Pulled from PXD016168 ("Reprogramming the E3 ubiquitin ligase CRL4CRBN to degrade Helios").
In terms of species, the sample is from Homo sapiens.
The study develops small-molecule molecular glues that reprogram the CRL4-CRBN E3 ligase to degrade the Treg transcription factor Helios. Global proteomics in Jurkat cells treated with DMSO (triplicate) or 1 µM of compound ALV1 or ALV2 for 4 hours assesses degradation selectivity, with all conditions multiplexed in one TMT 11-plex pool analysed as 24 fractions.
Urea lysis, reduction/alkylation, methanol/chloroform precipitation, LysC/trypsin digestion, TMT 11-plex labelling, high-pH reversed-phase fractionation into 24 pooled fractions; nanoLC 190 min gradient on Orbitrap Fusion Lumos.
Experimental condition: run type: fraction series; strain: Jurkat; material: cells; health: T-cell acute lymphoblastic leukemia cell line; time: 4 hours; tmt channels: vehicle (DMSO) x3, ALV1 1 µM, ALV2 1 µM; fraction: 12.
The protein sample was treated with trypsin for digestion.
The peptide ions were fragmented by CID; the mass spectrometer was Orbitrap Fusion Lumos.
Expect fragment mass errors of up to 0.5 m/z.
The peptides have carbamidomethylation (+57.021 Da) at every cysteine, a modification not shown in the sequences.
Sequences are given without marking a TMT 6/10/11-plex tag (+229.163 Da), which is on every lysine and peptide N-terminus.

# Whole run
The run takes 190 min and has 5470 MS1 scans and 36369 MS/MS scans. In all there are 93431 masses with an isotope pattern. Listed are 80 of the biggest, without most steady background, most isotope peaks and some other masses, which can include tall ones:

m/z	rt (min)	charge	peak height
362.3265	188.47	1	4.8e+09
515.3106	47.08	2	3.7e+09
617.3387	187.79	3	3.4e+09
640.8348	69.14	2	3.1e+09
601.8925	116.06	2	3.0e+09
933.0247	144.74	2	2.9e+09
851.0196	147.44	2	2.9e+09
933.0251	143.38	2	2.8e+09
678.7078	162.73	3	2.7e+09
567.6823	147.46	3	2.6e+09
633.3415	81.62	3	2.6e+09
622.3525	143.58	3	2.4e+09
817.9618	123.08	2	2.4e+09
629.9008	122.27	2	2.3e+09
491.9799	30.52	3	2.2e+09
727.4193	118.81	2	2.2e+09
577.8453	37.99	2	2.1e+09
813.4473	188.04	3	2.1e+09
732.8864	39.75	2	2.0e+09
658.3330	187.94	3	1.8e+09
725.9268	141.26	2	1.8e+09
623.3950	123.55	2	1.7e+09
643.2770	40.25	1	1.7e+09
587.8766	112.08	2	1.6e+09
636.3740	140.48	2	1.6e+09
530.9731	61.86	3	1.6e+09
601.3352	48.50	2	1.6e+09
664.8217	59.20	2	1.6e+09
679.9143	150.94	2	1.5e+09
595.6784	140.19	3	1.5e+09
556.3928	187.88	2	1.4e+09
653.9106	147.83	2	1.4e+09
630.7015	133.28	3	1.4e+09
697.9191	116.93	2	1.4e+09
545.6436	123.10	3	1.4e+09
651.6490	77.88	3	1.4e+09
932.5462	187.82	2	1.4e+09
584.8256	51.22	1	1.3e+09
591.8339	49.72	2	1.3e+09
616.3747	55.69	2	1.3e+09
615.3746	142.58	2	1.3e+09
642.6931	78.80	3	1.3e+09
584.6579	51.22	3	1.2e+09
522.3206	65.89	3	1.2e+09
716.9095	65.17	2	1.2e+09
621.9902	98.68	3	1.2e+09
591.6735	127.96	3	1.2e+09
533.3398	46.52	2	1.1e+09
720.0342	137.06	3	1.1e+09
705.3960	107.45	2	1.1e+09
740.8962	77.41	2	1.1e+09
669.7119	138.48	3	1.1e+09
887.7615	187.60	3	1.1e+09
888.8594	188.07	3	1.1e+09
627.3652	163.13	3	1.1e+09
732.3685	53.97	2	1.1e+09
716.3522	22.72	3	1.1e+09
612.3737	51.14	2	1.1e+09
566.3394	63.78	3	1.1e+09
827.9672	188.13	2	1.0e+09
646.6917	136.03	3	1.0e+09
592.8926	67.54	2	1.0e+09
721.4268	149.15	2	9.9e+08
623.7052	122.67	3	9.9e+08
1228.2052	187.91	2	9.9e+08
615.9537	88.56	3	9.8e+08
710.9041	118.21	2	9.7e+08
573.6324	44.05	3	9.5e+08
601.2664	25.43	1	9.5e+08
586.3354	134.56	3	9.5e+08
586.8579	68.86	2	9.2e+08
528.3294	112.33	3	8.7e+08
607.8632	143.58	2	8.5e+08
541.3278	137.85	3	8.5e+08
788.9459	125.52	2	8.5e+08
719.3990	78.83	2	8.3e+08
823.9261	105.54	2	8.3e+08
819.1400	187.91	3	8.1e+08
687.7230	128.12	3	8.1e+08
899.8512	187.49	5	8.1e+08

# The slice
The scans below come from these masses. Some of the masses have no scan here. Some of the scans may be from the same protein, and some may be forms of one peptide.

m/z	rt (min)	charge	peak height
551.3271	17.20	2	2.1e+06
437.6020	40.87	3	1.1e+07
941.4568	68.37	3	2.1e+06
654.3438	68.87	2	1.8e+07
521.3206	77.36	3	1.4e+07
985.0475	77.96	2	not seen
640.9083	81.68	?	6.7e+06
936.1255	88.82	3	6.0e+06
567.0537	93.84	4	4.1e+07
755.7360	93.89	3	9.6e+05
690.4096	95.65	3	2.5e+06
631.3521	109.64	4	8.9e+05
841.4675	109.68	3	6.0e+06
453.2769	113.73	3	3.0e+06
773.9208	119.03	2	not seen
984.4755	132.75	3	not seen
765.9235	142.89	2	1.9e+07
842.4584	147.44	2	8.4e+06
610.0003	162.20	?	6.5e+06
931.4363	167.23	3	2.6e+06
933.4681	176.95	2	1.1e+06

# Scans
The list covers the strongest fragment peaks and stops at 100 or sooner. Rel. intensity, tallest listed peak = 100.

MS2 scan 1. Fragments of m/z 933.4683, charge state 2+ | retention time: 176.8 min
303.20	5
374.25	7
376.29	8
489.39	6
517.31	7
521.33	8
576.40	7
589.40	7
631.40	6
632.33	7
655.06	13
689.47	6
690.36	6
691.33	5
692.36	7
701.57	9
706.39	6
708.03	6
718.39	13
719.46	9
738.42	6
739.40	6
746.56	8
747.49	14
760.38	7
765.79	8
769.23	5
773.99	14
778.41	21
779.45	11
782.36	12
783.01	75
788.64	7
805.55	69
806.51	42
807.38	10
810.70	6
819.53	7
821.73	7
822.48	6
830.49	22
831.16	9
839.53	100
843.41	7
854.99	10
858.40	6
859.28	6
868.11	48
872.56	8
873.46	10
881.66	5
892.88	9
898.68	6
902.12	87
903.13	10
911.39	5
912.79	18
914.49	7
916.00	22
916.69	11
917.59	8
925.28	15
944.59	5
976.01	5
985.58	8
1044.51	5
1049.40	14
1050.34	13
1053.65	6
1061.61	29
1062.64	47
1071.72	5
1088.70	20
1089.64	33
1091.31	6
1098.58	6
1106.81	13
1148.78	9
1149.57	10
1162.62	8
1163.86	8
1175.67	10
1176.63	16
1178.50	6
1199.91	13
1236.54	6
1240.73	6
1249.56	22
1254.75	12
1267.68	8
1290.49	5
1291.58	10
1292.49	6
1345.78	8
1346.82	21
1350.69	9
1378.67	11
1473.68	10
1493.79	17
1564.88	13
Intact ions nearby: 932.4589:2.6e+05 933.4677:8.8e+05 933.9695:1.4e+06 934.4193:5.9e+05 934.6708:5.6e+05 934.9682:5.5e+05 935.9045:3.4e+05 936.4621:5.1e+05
Top candidate: SSLNSSPWSGLM[Oxidation]ALGN [confident]
Source protein: Dolichyl-diphosphooligosaccharide--protein glycosyltransferase subunit STT3B (STT3B, Q8TCJ2)
Annotated peaks:
303.20 y3
374.25 y4
376.29 a2
489.39 a3
517.31 b3
521.33 y5
631.40 b4
701.57 b5-NH3
718.39 b5
760.38 y8-H2O
778.41 y8
779.45 y8 iso1
788.64 b6-NH3
805.55 b6
806.51 b6 iso1
1044.51 y10-NH3
1061.61 y10
1071.72 b8-NH3
1088.70 b8
1148.78 y11
1175.67 b9
1345.78 b11

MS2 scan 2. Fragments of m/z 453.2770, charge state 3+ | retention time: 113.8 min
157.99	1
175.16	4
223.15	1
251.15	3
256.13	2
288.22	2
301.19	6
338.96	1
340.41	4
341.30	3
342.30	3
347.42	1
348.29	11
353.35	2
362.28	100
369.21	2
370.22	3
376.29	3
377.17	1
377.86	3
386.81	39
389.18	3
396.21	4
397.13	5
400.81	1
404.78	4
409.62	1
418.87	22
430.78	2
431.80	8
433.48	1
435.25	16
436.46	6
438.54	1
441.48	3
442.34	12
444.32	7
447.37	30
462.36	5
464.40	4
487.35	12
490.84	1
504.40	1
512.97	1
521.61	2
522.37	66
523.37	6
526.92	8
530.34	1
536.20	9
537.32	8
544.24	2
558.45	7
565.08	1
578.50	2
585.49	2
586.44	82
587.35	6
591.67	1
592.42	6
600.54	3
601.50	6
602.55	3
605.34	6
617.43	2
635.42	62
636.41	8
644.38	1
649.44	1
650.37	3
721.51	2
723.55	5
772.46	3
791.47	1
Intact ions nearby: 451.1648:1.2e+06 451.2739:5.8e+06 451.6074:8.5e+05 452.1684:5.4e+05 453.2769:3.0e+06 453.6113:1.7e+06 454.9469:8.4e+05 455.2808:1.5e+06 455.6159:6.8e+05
Top candidate: SLGVHLSFIR [confident]
Source protein: ADP-ribosylation factor GTPase-activating protein 3 (ARFGAP3, Q9NP61) (or a close relative)
Annotated peaks:
175.16 y1
348.29 y9+++
362.28 b5++
386.81 y6++
418.87 b6++
435.25 y3
447.37 precursor-H2O+++
462.36 b7++
487.35 b3
522.37 y4
523.37 y4 iso1
526.92 b8-H2O++
536.20 b8++
586.44 b4
587.35 b4 iso1
592.42 b9++
635.42 y5
636.41 y5 iso1
723.55 b5
772.46 y6

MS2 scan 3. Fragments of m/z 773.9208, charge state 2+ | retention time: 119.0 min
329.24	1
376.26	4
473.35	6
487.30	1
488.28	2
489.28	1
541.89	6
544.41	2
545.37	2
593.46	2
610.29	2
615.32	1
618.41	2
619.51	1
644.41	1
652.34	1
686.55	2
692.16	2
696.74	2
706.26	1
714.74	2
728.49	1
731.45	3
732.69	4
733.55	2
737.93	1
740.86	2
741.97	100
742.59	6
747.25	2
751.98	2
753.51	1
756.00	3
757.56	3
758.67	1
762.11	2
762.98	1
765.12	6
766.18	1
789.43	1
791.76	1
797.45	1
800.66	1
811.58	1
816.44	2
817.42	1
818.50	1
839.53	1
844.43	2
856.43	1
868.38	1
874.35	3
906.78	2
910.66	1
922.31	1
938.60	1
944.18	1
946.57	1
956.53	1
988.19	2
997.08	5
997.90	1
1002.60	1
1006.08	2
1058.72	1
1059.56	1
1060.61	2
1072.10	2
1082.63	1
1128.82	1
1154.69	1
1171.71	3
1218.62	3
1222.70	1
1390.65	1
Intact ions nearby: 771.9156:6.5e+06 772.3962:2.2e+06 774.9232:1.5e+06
Top candidate: VSEFFM[Oxidation]NAK [probable]
Source protein: Inhibitor of growth protein 3 (ING3, Q9NXR8)
Annotated peaks:
376.26 y1
545.37 b3
765.12 precursor-H2O++
1171.71 b8
1218.62 y8

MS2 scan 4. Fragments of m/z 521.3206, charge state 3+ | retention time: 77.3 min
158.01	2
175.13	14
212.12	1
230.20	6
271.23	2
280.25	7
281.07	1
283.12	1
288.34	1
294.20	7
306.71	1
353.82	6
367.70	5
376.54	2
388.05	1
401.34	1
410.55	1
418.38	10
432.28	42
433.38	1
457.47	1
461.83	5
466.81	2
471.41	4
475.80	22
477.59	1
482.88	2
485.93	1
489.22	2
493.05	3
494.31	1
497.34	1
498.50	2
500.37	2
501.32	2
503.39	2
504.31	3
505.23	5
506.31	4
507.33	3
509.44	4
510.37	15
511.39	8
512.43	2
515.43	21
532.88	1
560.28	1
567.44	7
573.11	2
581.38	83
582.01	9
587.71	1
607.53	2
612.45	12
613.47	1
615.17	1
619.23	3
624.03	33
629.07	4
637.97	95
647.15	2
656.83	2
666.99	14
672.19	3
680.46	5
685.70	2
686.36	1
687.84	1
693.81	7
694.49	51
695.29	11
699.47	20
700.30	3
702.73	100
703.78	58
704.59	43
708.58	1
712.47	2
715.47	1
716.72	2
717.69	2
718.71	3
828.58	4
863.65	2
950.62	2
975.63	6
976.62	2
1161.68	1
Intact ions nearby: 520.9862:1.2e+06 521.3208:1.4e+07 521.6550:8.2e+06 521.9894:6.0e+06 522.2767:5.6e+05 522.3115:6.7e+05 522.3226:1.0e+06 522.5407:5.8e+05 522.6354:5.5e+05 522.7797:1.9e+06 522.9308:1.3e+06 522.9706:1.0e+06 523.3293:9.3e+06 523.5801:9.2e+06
Top candidate: KFESPNILR [confident]
Source protein: Mixed lineage kinase domain-like protein (MLKL, Q8NB16)
Annotated peaks:
175.13 y1
271.23 y2-NH3
294.20 b1++
432.28 b3++
466.81 b4-H2O++
475.80 b4++
515.43 y4
581.38 b6++
612.45 y5
613.47 y5 iso1
629.07 b7-H2O++
637.97 b7++
694.49 b8++
699.47 y6
700.30 y6 iso1
828.58 y7
975.63 y8
976.62 y8 iso1

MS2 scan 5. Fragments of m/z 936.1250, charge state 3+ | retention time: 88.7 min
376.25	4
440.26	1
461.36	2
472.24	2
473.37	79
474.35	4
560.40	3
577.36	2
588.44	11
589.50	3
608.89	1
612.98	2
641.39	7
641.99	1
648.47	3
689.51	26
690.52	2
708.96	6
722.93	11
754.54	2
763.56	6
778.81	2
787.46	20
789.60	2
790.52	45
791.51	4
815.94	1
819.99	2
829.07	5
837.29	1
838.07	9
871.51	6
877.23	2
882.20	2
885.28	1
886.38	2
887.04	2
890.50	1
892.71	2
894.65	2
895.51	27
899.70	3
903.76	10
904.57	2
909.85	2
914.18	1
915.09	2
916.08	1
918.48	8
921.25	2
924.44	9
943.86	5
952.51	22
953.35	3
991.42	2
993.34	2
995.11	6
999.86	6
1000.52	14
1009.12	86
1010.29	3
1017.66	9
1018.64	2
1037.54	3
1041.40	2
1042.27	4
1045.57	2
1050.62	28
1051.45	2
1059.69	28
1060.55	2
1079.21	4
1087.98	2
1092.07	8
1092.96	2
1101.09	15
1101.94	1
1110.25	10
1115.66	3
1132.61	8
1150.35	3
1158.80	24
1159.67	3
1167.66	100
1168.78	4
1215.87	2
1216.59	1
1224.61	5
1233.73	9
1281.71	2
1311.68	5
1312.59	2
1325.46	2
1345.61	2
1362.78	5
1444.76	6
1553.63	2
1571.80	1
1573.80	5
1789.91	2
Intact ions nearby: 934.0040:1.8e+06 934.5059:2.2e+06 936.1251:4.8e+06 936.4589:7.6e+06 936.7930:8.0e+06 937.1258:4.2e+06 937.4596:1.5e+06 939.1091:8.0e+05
Top candidate: PLHADMDTNGYETDNLTTDPK [confident]
Source protein: Isoform 2 of Mesoderm induction early response protein 1 (MIER1, Q8N108-12) (or a close relative)
Annotated peaks:
376.25 y1
473.37 y2
474.35 y2 iso1
577.36 b3
588.44 y3
589.50 y3 iso1
641.39 b10++
648.47 b4
689.51 y4
690.52 y4 iso1
722.93 b11++
754.54 y11-H2O++
787.46 b12++
790.52 y5
791.51 y5 iso1
829.07 b13-H2O++
838.07 b13++
894.65 b6
895.51 b14++
899.70 y14++
903.76 y6
904.57 y6 iso1
952.51 b15++
1009.12 b16++
1017.66 y7
1018.64 y7 iso1
1050.62 b17-H2O++
1059.69 b17++
1101.09 b18-H2O++
1110.25 b18++
1132.61 y8
1158.80 b19-H2O++
1167.66 b19++
1224.61 b9
1233.73 y9
1281.71 b10
1362.78 y10
1444.76 b11
1573.80 b12
1789.91 b14

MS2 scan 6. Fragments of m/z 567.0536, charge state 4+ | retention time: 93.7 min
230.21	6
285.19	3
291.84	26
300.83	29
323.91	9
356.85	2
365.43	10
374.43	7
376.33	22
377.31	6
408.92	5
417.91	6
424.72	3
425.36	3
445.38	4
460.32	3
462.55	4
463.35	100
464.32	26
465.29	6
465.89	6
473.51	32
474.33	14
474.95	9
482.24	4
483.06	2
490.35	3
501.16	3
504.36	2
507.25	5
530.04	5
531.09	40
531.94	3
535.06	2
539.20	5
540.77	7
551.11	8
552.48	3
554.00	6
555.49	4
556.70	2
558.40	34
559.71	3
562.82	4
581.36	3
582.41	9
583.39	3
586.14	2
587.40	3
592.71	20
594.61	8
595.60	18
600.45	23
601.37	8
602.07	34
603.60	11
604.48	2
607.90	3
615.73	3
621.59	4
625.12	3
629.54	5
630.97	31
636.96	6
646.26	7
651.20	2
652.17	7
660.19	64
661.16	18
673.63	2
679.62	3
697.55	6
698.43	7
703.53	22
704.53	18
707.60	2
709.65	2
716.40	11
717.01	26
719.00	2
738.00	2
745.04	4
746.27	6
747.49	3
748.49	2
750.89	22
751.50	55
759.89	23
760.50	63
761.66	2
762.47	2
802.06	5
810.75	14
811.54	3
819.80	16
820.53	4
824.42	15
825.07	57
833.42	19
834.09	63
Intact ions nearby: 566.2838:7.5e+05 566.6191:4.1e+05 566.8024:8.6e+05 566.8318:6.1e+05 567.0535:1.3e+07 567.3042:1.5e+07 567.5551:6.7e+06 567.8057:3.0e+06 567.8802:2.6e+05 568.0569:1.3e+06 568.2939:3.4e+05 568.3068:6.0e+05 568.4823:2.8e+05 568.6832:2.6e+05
Top candidate: FLRPSDDEELSFHSK [confident]
Source protein: CWF19-like protein 2 (CWF19L2, Q2TBE0)
Annotated peaks:
300.83 y3++
323.91 b3++
376.33 y1
463.35 y2
464.32 y2 iso1
473.51 b6++
490.35 b2
531.09 b7++
582.41 y3-H2O
595.60 b8++
600.45 y3
601.37 y3 iso1
602.07 b13+++
603.60 y8++
630.97 b14+++
660.19 b9++
716.40 b10++
750.89 b11-H2O++
759.89 b11++
810.75 y12++
824.42 b12-H2O++
833.42 b12++

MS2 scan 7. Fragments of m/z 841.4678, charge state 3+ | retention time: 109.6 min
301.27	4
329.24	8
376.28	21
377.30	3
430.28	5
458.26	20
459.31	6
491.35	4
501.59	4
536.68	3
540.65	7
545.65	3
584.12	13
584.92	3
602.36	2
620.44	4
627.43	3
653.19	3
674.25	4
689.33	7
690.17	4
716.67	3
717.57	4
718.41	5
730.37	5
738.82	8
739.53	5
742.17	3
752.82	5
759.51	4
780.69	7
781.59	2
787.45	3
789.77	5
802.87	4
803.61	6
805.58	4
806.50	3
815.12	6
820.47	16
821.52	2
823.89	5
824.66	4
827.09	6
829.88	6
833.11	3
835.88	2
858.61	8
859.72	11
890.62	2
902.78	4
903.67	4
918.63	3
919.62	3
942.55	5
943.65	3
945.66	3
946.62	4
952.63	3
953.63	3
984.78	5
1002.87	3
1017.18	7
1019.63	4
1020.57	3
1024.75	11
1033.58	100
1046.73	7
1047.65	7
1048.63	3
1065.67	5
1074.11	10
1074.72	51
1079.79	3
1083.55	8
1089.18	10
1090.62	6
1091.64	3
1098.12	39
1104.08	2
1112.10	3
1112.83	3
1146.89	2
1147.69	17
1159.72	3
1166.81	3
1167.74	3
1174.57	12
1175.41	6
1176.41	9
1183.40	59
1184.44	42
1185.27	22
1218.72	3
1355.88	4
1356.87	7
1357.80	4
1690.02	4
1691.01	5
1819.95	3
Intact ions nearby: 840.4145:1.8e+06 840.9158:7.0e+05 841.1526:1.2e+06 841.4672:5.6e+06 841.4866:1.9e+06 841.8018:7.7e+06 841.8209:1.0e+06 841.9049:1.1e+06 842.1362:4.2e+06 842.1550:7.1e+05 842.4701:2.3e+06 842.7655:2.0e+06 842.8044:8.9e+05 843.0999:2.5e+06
Top candidate: VEPYSLTAQQSSLIREDK [confident]
Source protein: E3 ubiquitin-protein ligase UHRF1 (UHRF1, Q96T88)
Annotated peaks:
301.27 a1
329.24 b1
376.28 y1
377.30 y1 iso1
430.28 a2
458.26 b2
459.31 b2 iso1
491.35 y2
620.44 y3
718.41 b4
787.45 b5-H2O
859.72 y13++
918.63 b6
1019.63 b7
1020.57 b7 iso1
1024.75 y16-NH3++
1074.11 b17++
1090.62 b8
1091.64 b8 iso1
1218.72 b9

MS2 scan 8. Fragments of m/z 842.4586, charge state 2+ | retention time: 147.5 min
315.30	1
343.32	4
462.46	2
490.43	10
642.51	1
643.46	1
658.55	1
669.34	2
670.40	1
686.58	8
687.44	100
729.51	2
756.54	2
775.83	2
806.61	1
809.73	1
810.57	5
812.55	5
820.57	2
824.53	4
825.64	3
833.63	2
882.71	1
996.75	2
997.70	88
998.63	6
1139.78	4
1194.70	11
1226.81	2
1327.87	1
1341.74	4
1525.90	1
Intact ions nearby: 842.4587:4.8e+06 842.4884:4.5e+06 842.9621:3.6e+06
Top candidate: LFPVPVDPGTPCR [probable]
Source protein: Migration and invasion-inhibitory protein (MIIP, Q5JXC2)
Annotated peaks:
343.32 b1
462.46 a2
490.43 b2
686.58 b4
687.44 y6
833.63 precursor-H2O++
882.71 b6
997.70 b7
1194.70 y11
1341.74 y12

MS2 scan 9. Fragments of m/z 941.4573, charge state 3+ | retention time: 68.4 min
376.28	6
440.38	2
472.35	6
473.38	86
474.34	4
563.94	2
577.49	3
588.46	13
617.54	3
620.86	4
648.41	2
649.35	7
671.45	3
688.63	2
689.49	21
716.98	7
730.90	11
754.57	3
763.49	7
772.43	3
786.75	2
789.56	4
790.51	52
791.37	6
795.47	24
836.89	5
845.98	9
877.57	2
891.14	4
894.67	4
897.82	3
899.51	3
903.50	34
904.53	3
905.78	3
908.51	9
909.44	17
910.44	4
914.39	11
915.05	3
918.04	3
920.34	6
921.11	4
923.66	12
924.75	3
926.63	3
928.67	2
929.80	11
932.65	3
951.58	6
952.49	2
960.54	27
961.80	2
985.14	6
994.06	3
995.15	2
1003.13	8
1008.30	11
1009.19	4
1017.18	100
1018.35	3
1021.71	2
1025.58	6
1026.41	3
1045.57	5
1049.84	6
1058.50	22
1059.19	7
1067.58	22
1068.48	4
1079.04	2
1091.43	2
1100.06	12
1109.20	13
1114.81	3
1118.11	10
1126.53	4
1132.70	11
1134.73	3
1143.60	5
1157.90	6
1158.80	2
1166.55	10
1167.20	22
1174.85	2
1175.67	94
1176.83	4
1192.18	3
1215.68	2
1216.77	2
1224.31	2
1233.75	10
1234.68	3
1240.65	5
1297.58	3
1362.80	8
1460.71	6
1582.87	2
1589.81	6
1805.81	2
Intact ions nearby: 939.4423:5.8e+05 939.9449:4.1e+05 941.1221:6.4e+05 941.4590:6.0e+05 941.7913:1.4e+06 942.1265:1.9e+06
Relative to scan 5, this peptide measures about 16.00 Da heavier. The peaks in common include that scan's y2, y3, y4, y5, y8, y9, y10 and y14++. Moved by the same mass, divided by the ion's charge: that scan's b9 to 1240.65, b10 to 1297.58, b10++ to 649.35, b11 to 1460.71, b11++ to 730.90.
Top candidate: PLHADM[Oxidation]DTNGYETDNLTTDPK [confident]
Source protein: Isoform 2 of Mesoderm induction early response protein 1 (MIER1, Q8N108-12) (or a close relative)
Annotated peaks:
376.28 y1
440.38 b2
473.38 y2
474.34 y2 iso1
577.49 b3
588.46 y3
620.86 b9++
648.41 b4
649.35 b10++
671.45 y4-H2O
689.49 y4
730.90 b11++
790.51 y5
791.37 y5 iso1
795.47 b12++
845.98 b13++
899.51 y14++
903.50 b14++ or y6
960.54 b15++
1008.30 b16-H2O++
1017.18 b16++
1025.58 b7
1026.41 b7 iso1
1058.50 b17-H2O++
1067.58 b17++
1109.20 b18-H2O++
1118.11 b18++
1126.53 b8
1132.70 y8
1166.55 b19-H2O++
1175.67 b19++
1192.18 y19++
1224.31 b20++
1233.75 y9
1234.68 y9 iso1
1240.65 b9
1297.58 b10
1362.80 y10
1460.71 b11
1582.87 y12
1589.81 b12
1805.81 b14

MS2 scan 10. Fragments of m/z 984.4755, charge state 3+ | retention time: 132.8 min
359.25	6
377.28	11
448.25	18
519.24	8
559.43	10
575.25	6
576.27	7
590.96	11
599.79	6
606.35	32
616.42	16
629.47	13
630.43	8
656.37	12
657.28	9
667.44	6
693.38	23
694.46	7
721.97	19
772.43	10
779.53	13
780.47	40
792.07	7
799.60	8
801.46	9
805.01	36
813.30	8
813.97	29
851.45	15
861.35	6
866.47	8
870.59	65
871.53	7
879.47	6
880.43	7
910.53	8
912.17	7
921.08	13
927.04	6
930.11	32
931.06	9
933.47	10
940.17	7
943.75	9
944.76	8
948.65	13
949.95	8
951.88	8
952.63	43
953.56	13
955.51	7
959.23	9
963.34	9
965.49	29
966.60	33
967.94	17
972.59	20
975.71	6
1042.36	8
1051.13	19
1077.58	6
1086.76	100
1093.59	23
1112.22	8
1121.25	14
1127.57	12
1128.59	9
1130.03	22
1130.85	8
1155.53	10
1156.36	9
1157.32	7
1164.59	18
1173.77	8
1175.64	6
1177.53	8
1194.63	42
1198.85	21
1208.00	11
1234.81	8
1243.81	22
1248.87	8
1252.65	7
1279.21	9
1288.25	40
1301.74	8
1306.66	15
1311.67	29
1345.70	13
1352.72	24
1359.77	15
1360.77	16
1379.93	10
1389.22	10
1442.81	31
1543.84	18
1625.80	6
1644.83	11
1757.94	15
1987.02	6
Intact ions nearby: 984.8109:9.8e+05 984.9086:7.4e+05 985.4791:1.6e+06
Top candidate: ETVGYSSSSALMTTLTQNASSSAADSR [confident]
Source protein: Inhibitor of growth protein 3 (ING3, Q9NXR8)
Annotated peaks:
377.28 y3
448.25 y4
519.24 y5
559.43 b3
606.35 y6
616.42 b4
693.38 y7
694.46 y7 iso1
721.97 b12++
772.43 b13++
779.53 b5
780.47 y8
813.97 b14-H2O++
851.45 y9
866.47 b6
870.59 b15-H2O++
879.47 b15++
921.08 b16-H2O++
930.11 b16++
965.49 y10
1051.13 b18++
1077.58 b19-H2O++
1086.76 b19++
1093.59 y11
1121.25 b20-H2O++
1127.57 b9
1128.59 b9 iso1
1130.03 b20++
1173.77 b21++
1177.53 y12-NH3
1194.63 y12
1243.81 b23-H2O++
1252.65 b23++
1279.21 b24-H2O++
1288.25 b24++
1311.67 b11
1345.70 b25++
1389.22 b26++
1442.81 b12
1543.84 b13
1644.83 b14
1757.94 b15
1987.02 b17

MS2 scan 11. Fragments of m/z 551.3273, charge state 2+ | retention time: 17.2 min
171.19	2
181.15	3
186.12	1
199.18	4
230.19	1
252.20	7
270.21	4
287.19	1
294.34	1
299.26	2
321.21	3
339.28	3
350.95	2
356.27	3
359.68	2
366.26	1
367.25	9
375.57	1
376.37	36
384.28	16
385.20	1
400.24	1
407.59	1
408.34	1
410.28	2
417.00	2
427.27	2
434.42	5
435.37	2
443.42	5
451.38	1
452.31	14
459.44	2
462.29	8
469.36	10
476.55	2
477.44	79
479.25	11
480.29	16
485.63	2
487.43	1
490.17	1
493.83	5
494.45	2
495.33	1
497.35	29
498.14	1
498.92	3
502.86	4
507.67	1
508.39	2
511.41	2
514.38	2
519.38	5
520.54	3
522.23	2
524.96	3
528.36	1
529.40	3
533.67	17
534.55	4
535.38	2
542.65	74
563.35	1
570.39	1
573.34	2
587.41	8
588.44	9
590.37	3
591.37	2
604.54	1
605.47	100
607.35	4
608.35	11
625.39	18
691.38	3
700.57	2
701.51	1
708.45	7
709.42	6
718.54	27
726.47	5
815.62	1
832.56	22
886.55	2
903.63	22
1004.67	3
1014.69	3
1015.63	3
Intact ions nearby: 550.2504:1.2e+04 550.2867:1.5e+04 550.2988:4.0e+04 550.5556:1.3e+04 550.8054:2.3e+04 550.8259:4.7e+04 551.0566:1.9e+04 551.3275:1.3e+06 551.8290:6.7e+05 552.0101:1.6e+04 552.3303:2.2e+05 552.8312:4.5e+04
Top candidate: unknown

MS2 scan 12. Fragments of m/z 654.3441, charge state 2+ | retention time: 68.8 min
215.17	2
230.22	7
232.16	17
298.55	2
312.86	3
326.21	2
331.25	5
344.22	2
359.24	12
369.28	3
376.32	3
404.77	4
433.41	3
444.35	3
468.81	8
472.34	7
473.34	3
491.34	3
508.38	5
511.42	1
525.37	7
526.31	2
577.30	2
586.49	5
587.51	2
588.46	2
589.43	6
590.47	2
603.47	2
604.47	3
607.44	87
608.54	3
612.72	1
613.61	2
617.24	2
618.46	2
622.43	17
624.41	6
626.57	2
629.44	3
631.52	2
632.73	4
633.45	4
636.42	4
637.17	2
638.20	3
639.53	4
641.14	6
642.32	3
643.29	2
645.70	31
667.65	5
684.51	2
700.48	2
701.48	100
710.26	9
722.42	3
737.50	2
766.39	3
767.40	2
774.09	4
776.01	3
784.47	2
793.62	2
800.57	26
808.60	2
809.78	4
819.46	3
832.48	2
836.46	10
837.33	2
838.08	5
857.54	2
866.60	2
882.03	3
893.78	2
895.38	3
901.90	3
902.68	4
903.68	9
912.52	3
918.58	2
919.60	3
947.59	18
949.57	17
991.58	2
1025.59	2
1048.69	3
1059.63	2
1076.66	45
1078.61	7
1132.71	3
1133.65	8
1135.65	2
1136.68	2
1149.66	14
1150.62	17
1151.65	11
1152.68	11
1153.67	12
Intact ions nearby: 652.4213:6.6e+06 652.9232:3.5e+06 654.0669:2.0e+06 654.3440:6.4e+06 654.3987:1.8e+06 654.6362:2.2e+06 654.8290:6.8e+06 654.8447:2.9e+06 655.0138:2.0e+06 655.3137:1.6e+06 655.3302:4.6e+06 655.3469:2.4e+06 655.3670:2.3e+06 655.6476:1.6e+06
Top candidate: EINDVFEGR [confident]
Source protein: Alpha-catulin (CTNNAL1, Q9UBT7)
Annotated peaks:
232.16 y2
331.25 a1
344.22 y3-NH3
359.24 b1
444.35 a2
472.34 b2
473.34 b2 iso1
491.34 y4-NH3
508.38 y4
586.49 b3
587.51 b3 iso1
589.43 y5-H2O
590.47 y5-H2O iso1
607.44 y5
608.54 y5 iso1
645.70 precursor-H2O++
701.48 b4
722.42 y6
800.57 b5
819.46 y7-NH3
836.46 y7
837.33 y7 iso1
919.60 a6
947.59 b6
949.57 y8
1076.66 b7
1133.65 b8

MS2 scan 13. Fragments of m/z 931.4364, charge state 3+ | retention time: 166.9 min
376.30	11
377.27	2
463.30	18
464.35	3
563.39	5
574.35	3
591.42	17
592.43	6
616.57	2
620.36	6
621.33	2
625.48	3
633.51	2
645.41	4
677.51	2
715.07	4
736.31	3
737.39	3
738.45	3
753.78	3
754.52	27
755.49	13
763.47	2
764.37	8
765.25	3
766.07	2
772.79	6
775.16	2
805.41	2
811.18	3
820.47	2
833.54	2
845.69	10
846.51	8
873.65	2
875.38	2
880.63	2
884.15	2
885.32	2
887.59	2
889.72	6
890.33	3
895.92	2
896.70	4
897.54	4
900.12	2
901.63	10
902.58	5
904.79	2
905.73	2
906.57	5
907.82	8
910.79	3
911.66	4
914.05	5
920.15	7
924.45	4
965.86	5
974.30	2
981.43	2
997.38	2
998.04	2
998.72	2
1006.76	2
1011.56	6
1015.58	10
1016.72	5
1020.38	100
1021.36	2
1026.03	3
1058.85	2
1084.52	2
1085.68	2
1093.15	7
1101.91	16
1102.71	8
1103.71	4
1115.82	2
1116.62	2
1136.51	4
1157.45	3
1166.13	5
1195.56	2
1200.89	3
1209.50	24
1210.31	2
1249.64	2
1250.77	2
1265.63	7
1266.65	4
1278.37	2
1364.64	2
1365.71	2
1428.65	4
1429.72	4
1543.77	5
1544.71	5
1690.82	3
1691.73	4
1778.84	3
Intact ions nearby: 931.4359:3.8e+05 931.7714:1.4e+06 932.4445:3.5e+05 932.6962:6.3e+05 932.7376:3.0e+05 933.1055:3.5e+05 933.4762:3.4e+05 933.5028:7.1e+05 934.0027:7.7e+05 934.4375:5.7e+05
Top candidate: YGLGGSCPDEYDFSNFYQSK [confident]
Source protein: Coiled-coil domain-containing protein 138 (CCDC138, Q96M89)
Annotated peaks:
376.30 y1
377.27 y1 iso1
463.30 y2
464.35 y2 iso1
563.39 b3
574.35 y3-NH3
591.42 y3
620.36 b4
621.33 b4 iso1
633.51 b10++
754.52 y4
755.49 y4 iso1
764.37 b6 or y10++
845.69 b13++
901.63 y5
902.58 y5 iso1
906.57 b7-H2O
924.45 b7
1015.58 y6
1016.72 y6 iso1
1020.38 b16++
1101.91 b17++
1136.51 b9
1209.50 b19++
1249.64 y8
1265.63 b10
1266.65 b10 iso1
1428.65 b11
1429.72 b11 iso1
1543.77 b12
1544.71 b12 iso1
1690.82 b13

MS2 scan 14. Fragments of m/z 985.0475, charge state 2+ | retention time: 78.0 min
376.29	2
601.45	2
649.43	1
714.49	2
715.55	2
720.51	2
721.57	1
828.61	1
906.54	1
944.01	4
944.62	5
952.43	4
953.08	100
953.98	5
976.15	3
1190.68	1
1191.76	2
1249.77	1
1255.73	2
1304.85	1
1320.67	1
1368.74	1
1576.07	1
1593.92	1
Top candidate: SGNIIN[Deamidated]M[Oxidation]SSVASSVK [likely]; else SGNIINM[Oxidation]SSVASSVK with an M+1 precursor [unlikely]
The 1 Da shift has two readings: isotope or deamidation.
Source protein: Dehydrogenase/reductase SDR family member 6 (BDH2, Q9BUT1)
Annotated peaks under the best match:
376.29 y1
649.43 y4
714.49 b5
720.51 y5
976.15 precursor-H2O++
1255.73 y10
1320.67 b11
1593.92 b14

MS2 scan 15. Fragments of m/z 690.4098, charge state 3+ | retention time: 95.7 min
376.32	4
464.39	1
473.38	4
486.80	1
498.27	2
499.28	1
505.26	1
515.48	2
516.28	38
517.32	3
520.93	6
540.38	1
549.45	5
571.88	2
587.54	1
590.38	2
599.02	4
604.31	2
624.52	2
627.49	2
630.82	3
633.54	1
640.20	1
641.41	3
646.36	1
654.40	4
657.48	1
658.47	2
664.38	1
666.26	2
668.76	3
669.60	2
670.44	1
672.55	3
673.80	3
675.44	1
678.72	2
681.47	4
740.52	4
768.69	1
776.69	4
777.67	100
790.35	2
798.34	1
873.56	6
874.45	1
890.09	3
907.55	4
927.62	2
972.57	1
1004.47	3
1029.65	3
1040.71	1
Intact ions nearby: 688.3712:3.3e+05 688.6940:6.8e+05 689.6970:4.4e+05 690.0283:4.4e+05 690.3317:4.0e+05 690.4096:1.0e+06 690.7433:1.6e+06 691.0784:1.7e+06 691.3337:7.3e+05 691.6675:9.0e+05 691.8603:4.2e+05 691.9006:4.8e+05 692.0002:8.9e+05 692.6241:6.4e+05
Top candidate: QVAITGQLGVKPQTGN [confident]
Source protein: Nuclear factor related to kappa-B-binding protein (NFRKB, Q6P4R8)
Annotated peaks:
498.27 y5-H2O
515.48 y8++
516.28 y5
517.32 y5 iso1
520.93 b8++
549.45 b9++
599.02 b10++
641.41 b4
777.67 b11++
873.56 y6
874.45 y6 iso1
890.09 b13++
1029.65 y8

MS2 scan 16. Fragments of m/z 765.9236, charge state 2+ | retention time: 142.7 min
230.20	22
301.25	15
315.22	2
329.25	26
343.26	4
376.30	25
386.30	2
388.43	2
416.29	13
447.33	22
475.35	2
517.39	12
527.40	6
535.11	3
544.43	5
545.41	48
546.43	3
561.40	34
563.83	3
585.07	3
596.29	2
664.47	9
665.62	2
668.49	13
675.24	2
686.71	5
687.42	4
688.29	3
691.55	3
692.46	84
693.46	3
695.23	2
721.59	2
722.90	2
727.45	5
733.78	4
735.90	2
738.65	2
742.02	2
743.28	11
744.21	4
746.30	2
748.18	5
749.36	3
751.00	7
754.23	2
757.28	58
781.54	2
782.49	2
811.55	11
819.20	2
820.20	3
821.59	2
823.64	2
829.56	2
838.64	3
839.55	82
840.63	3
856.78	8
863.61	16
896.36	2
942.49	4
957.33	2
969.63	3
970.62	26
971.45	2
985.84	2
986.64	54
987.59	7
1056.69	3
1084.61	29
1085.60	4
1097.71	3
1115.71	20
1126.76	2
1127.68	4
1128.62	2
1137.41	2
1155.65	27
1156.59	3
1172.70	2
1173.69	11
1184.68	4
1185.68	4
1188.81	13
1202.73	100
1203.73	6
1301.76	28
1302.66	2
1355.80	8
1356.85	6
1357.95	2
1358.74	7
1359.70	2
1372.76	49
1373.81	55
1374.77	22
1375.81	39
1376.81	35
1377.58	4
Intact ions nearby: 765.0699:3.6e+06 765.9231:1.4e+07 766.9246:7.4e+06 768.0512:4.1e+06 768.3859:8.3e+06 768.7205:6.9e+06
Relative to scan 3, this peptide measures about 15.99 Da lighter. The peaks in common include that scan's b3 and y1. Moved by the same mass: that scan's b8 to 1155.65, y8 to 1202.73.
Top candidate: VSEFFMNAK [confident]
Source protein: Inhibitor of growth protein 3 (ING3, Q9NXR8)
Annotated peaks:
301.25 a1
329.25 b1
376.30 y1
416.29 b2
447.33 y2
517.39 a3
527.40 b3-H2O
544.43 y3-NH3
545.41 b3
546.43 b3 iso1
561.40 y3
664.47 a4
692.46 y4
693.46 y4 iso1
757.28 precursor-H2O++
811.55 a5
839.55 y5
840.63 y5 iso1
969.63 y6-NH3
970.62 b6
971.45 b6 iso1
986.64 y6
987.59 y6 iso1
1084.61 b7
1085.60 b7 iso1
1097.71 y7-H2O
1115.71 y7
1127.68 a8
1155.65 b8
1156.59 b8 iso1
1184.68 y8-H2O
1185.68 y8-NH3
1202.73 y8
1203.73 y8 iso1

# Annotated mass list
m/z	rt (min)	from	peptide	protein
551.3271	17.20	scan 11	unassigned	-
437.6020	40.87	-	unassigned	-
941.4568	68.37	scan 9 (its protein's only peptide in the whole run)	PLHADM[Oxidation]DTNGYETDNLTTDPK	MIER1 (or a close relative) (rests on one peptide)
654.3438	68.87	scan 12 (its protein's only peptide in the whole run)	EINDVFEGR	CTNNAL1 (rests on one peptide)
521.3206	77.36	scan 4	KFESPNILR	MLKL
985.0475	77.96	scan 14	SGNIIN[Deamidated]M[Oxidation]SSVASSVK (uncertain)	BDH2
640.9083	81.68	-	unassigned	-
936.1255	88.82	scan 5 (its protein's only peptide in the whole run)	PLHADMDTNGYETDNLTTDPK	MIER1 (or a close relative) (rests on one peptide)
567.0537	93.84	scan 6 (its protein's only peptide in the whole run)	FLRPSDDEELSFHSK	CWF19L2 (rests on one peptide)
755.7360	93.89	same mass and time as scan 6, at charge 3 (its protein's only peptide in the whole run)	FLRPSDDEELSFHSK	CWF19L2 (rests on one peptide)
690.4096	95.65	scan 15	QVAITGQLGVKPQTGN	NFRKB
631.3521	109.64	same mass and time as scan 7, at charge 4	VEPYSLTAQQSSLIREDK	UHRF1
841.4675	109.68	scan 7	VEPYSLTAQQSSLIREDK	UHRF1
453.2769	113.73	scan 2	SLGVHLSFIR	ARFGAP3 (or a close relative)
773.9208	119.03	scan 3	VSEFFM[Oxidation]NAK	ING3
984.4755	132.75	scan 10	ETVGYSSSSALMTTLTQNASSSAADSR	ING3
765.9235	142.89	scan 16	VSEFFMNAK	ING3
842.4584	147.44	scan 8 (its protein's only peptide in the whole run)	LFPVPVDPGTPCR	MIIP (rests on one peptide)
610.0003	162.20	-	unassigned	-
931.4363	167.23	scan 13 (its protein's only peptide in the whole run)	YGLGGSCPDEYDFSNFYQSK	CCDC138 (rests on one peptide)
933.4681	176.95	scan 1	SSLNSSPWSGLM[Oxidation]ALGN	STT3B

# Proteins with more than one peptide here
- Scans 3, 10 and 16: 2 peptides of Inhibitor of growth protein 3 (ING3, Q9NXR8). These scans cover residues 43-51 and 271-297 of its 418 residues.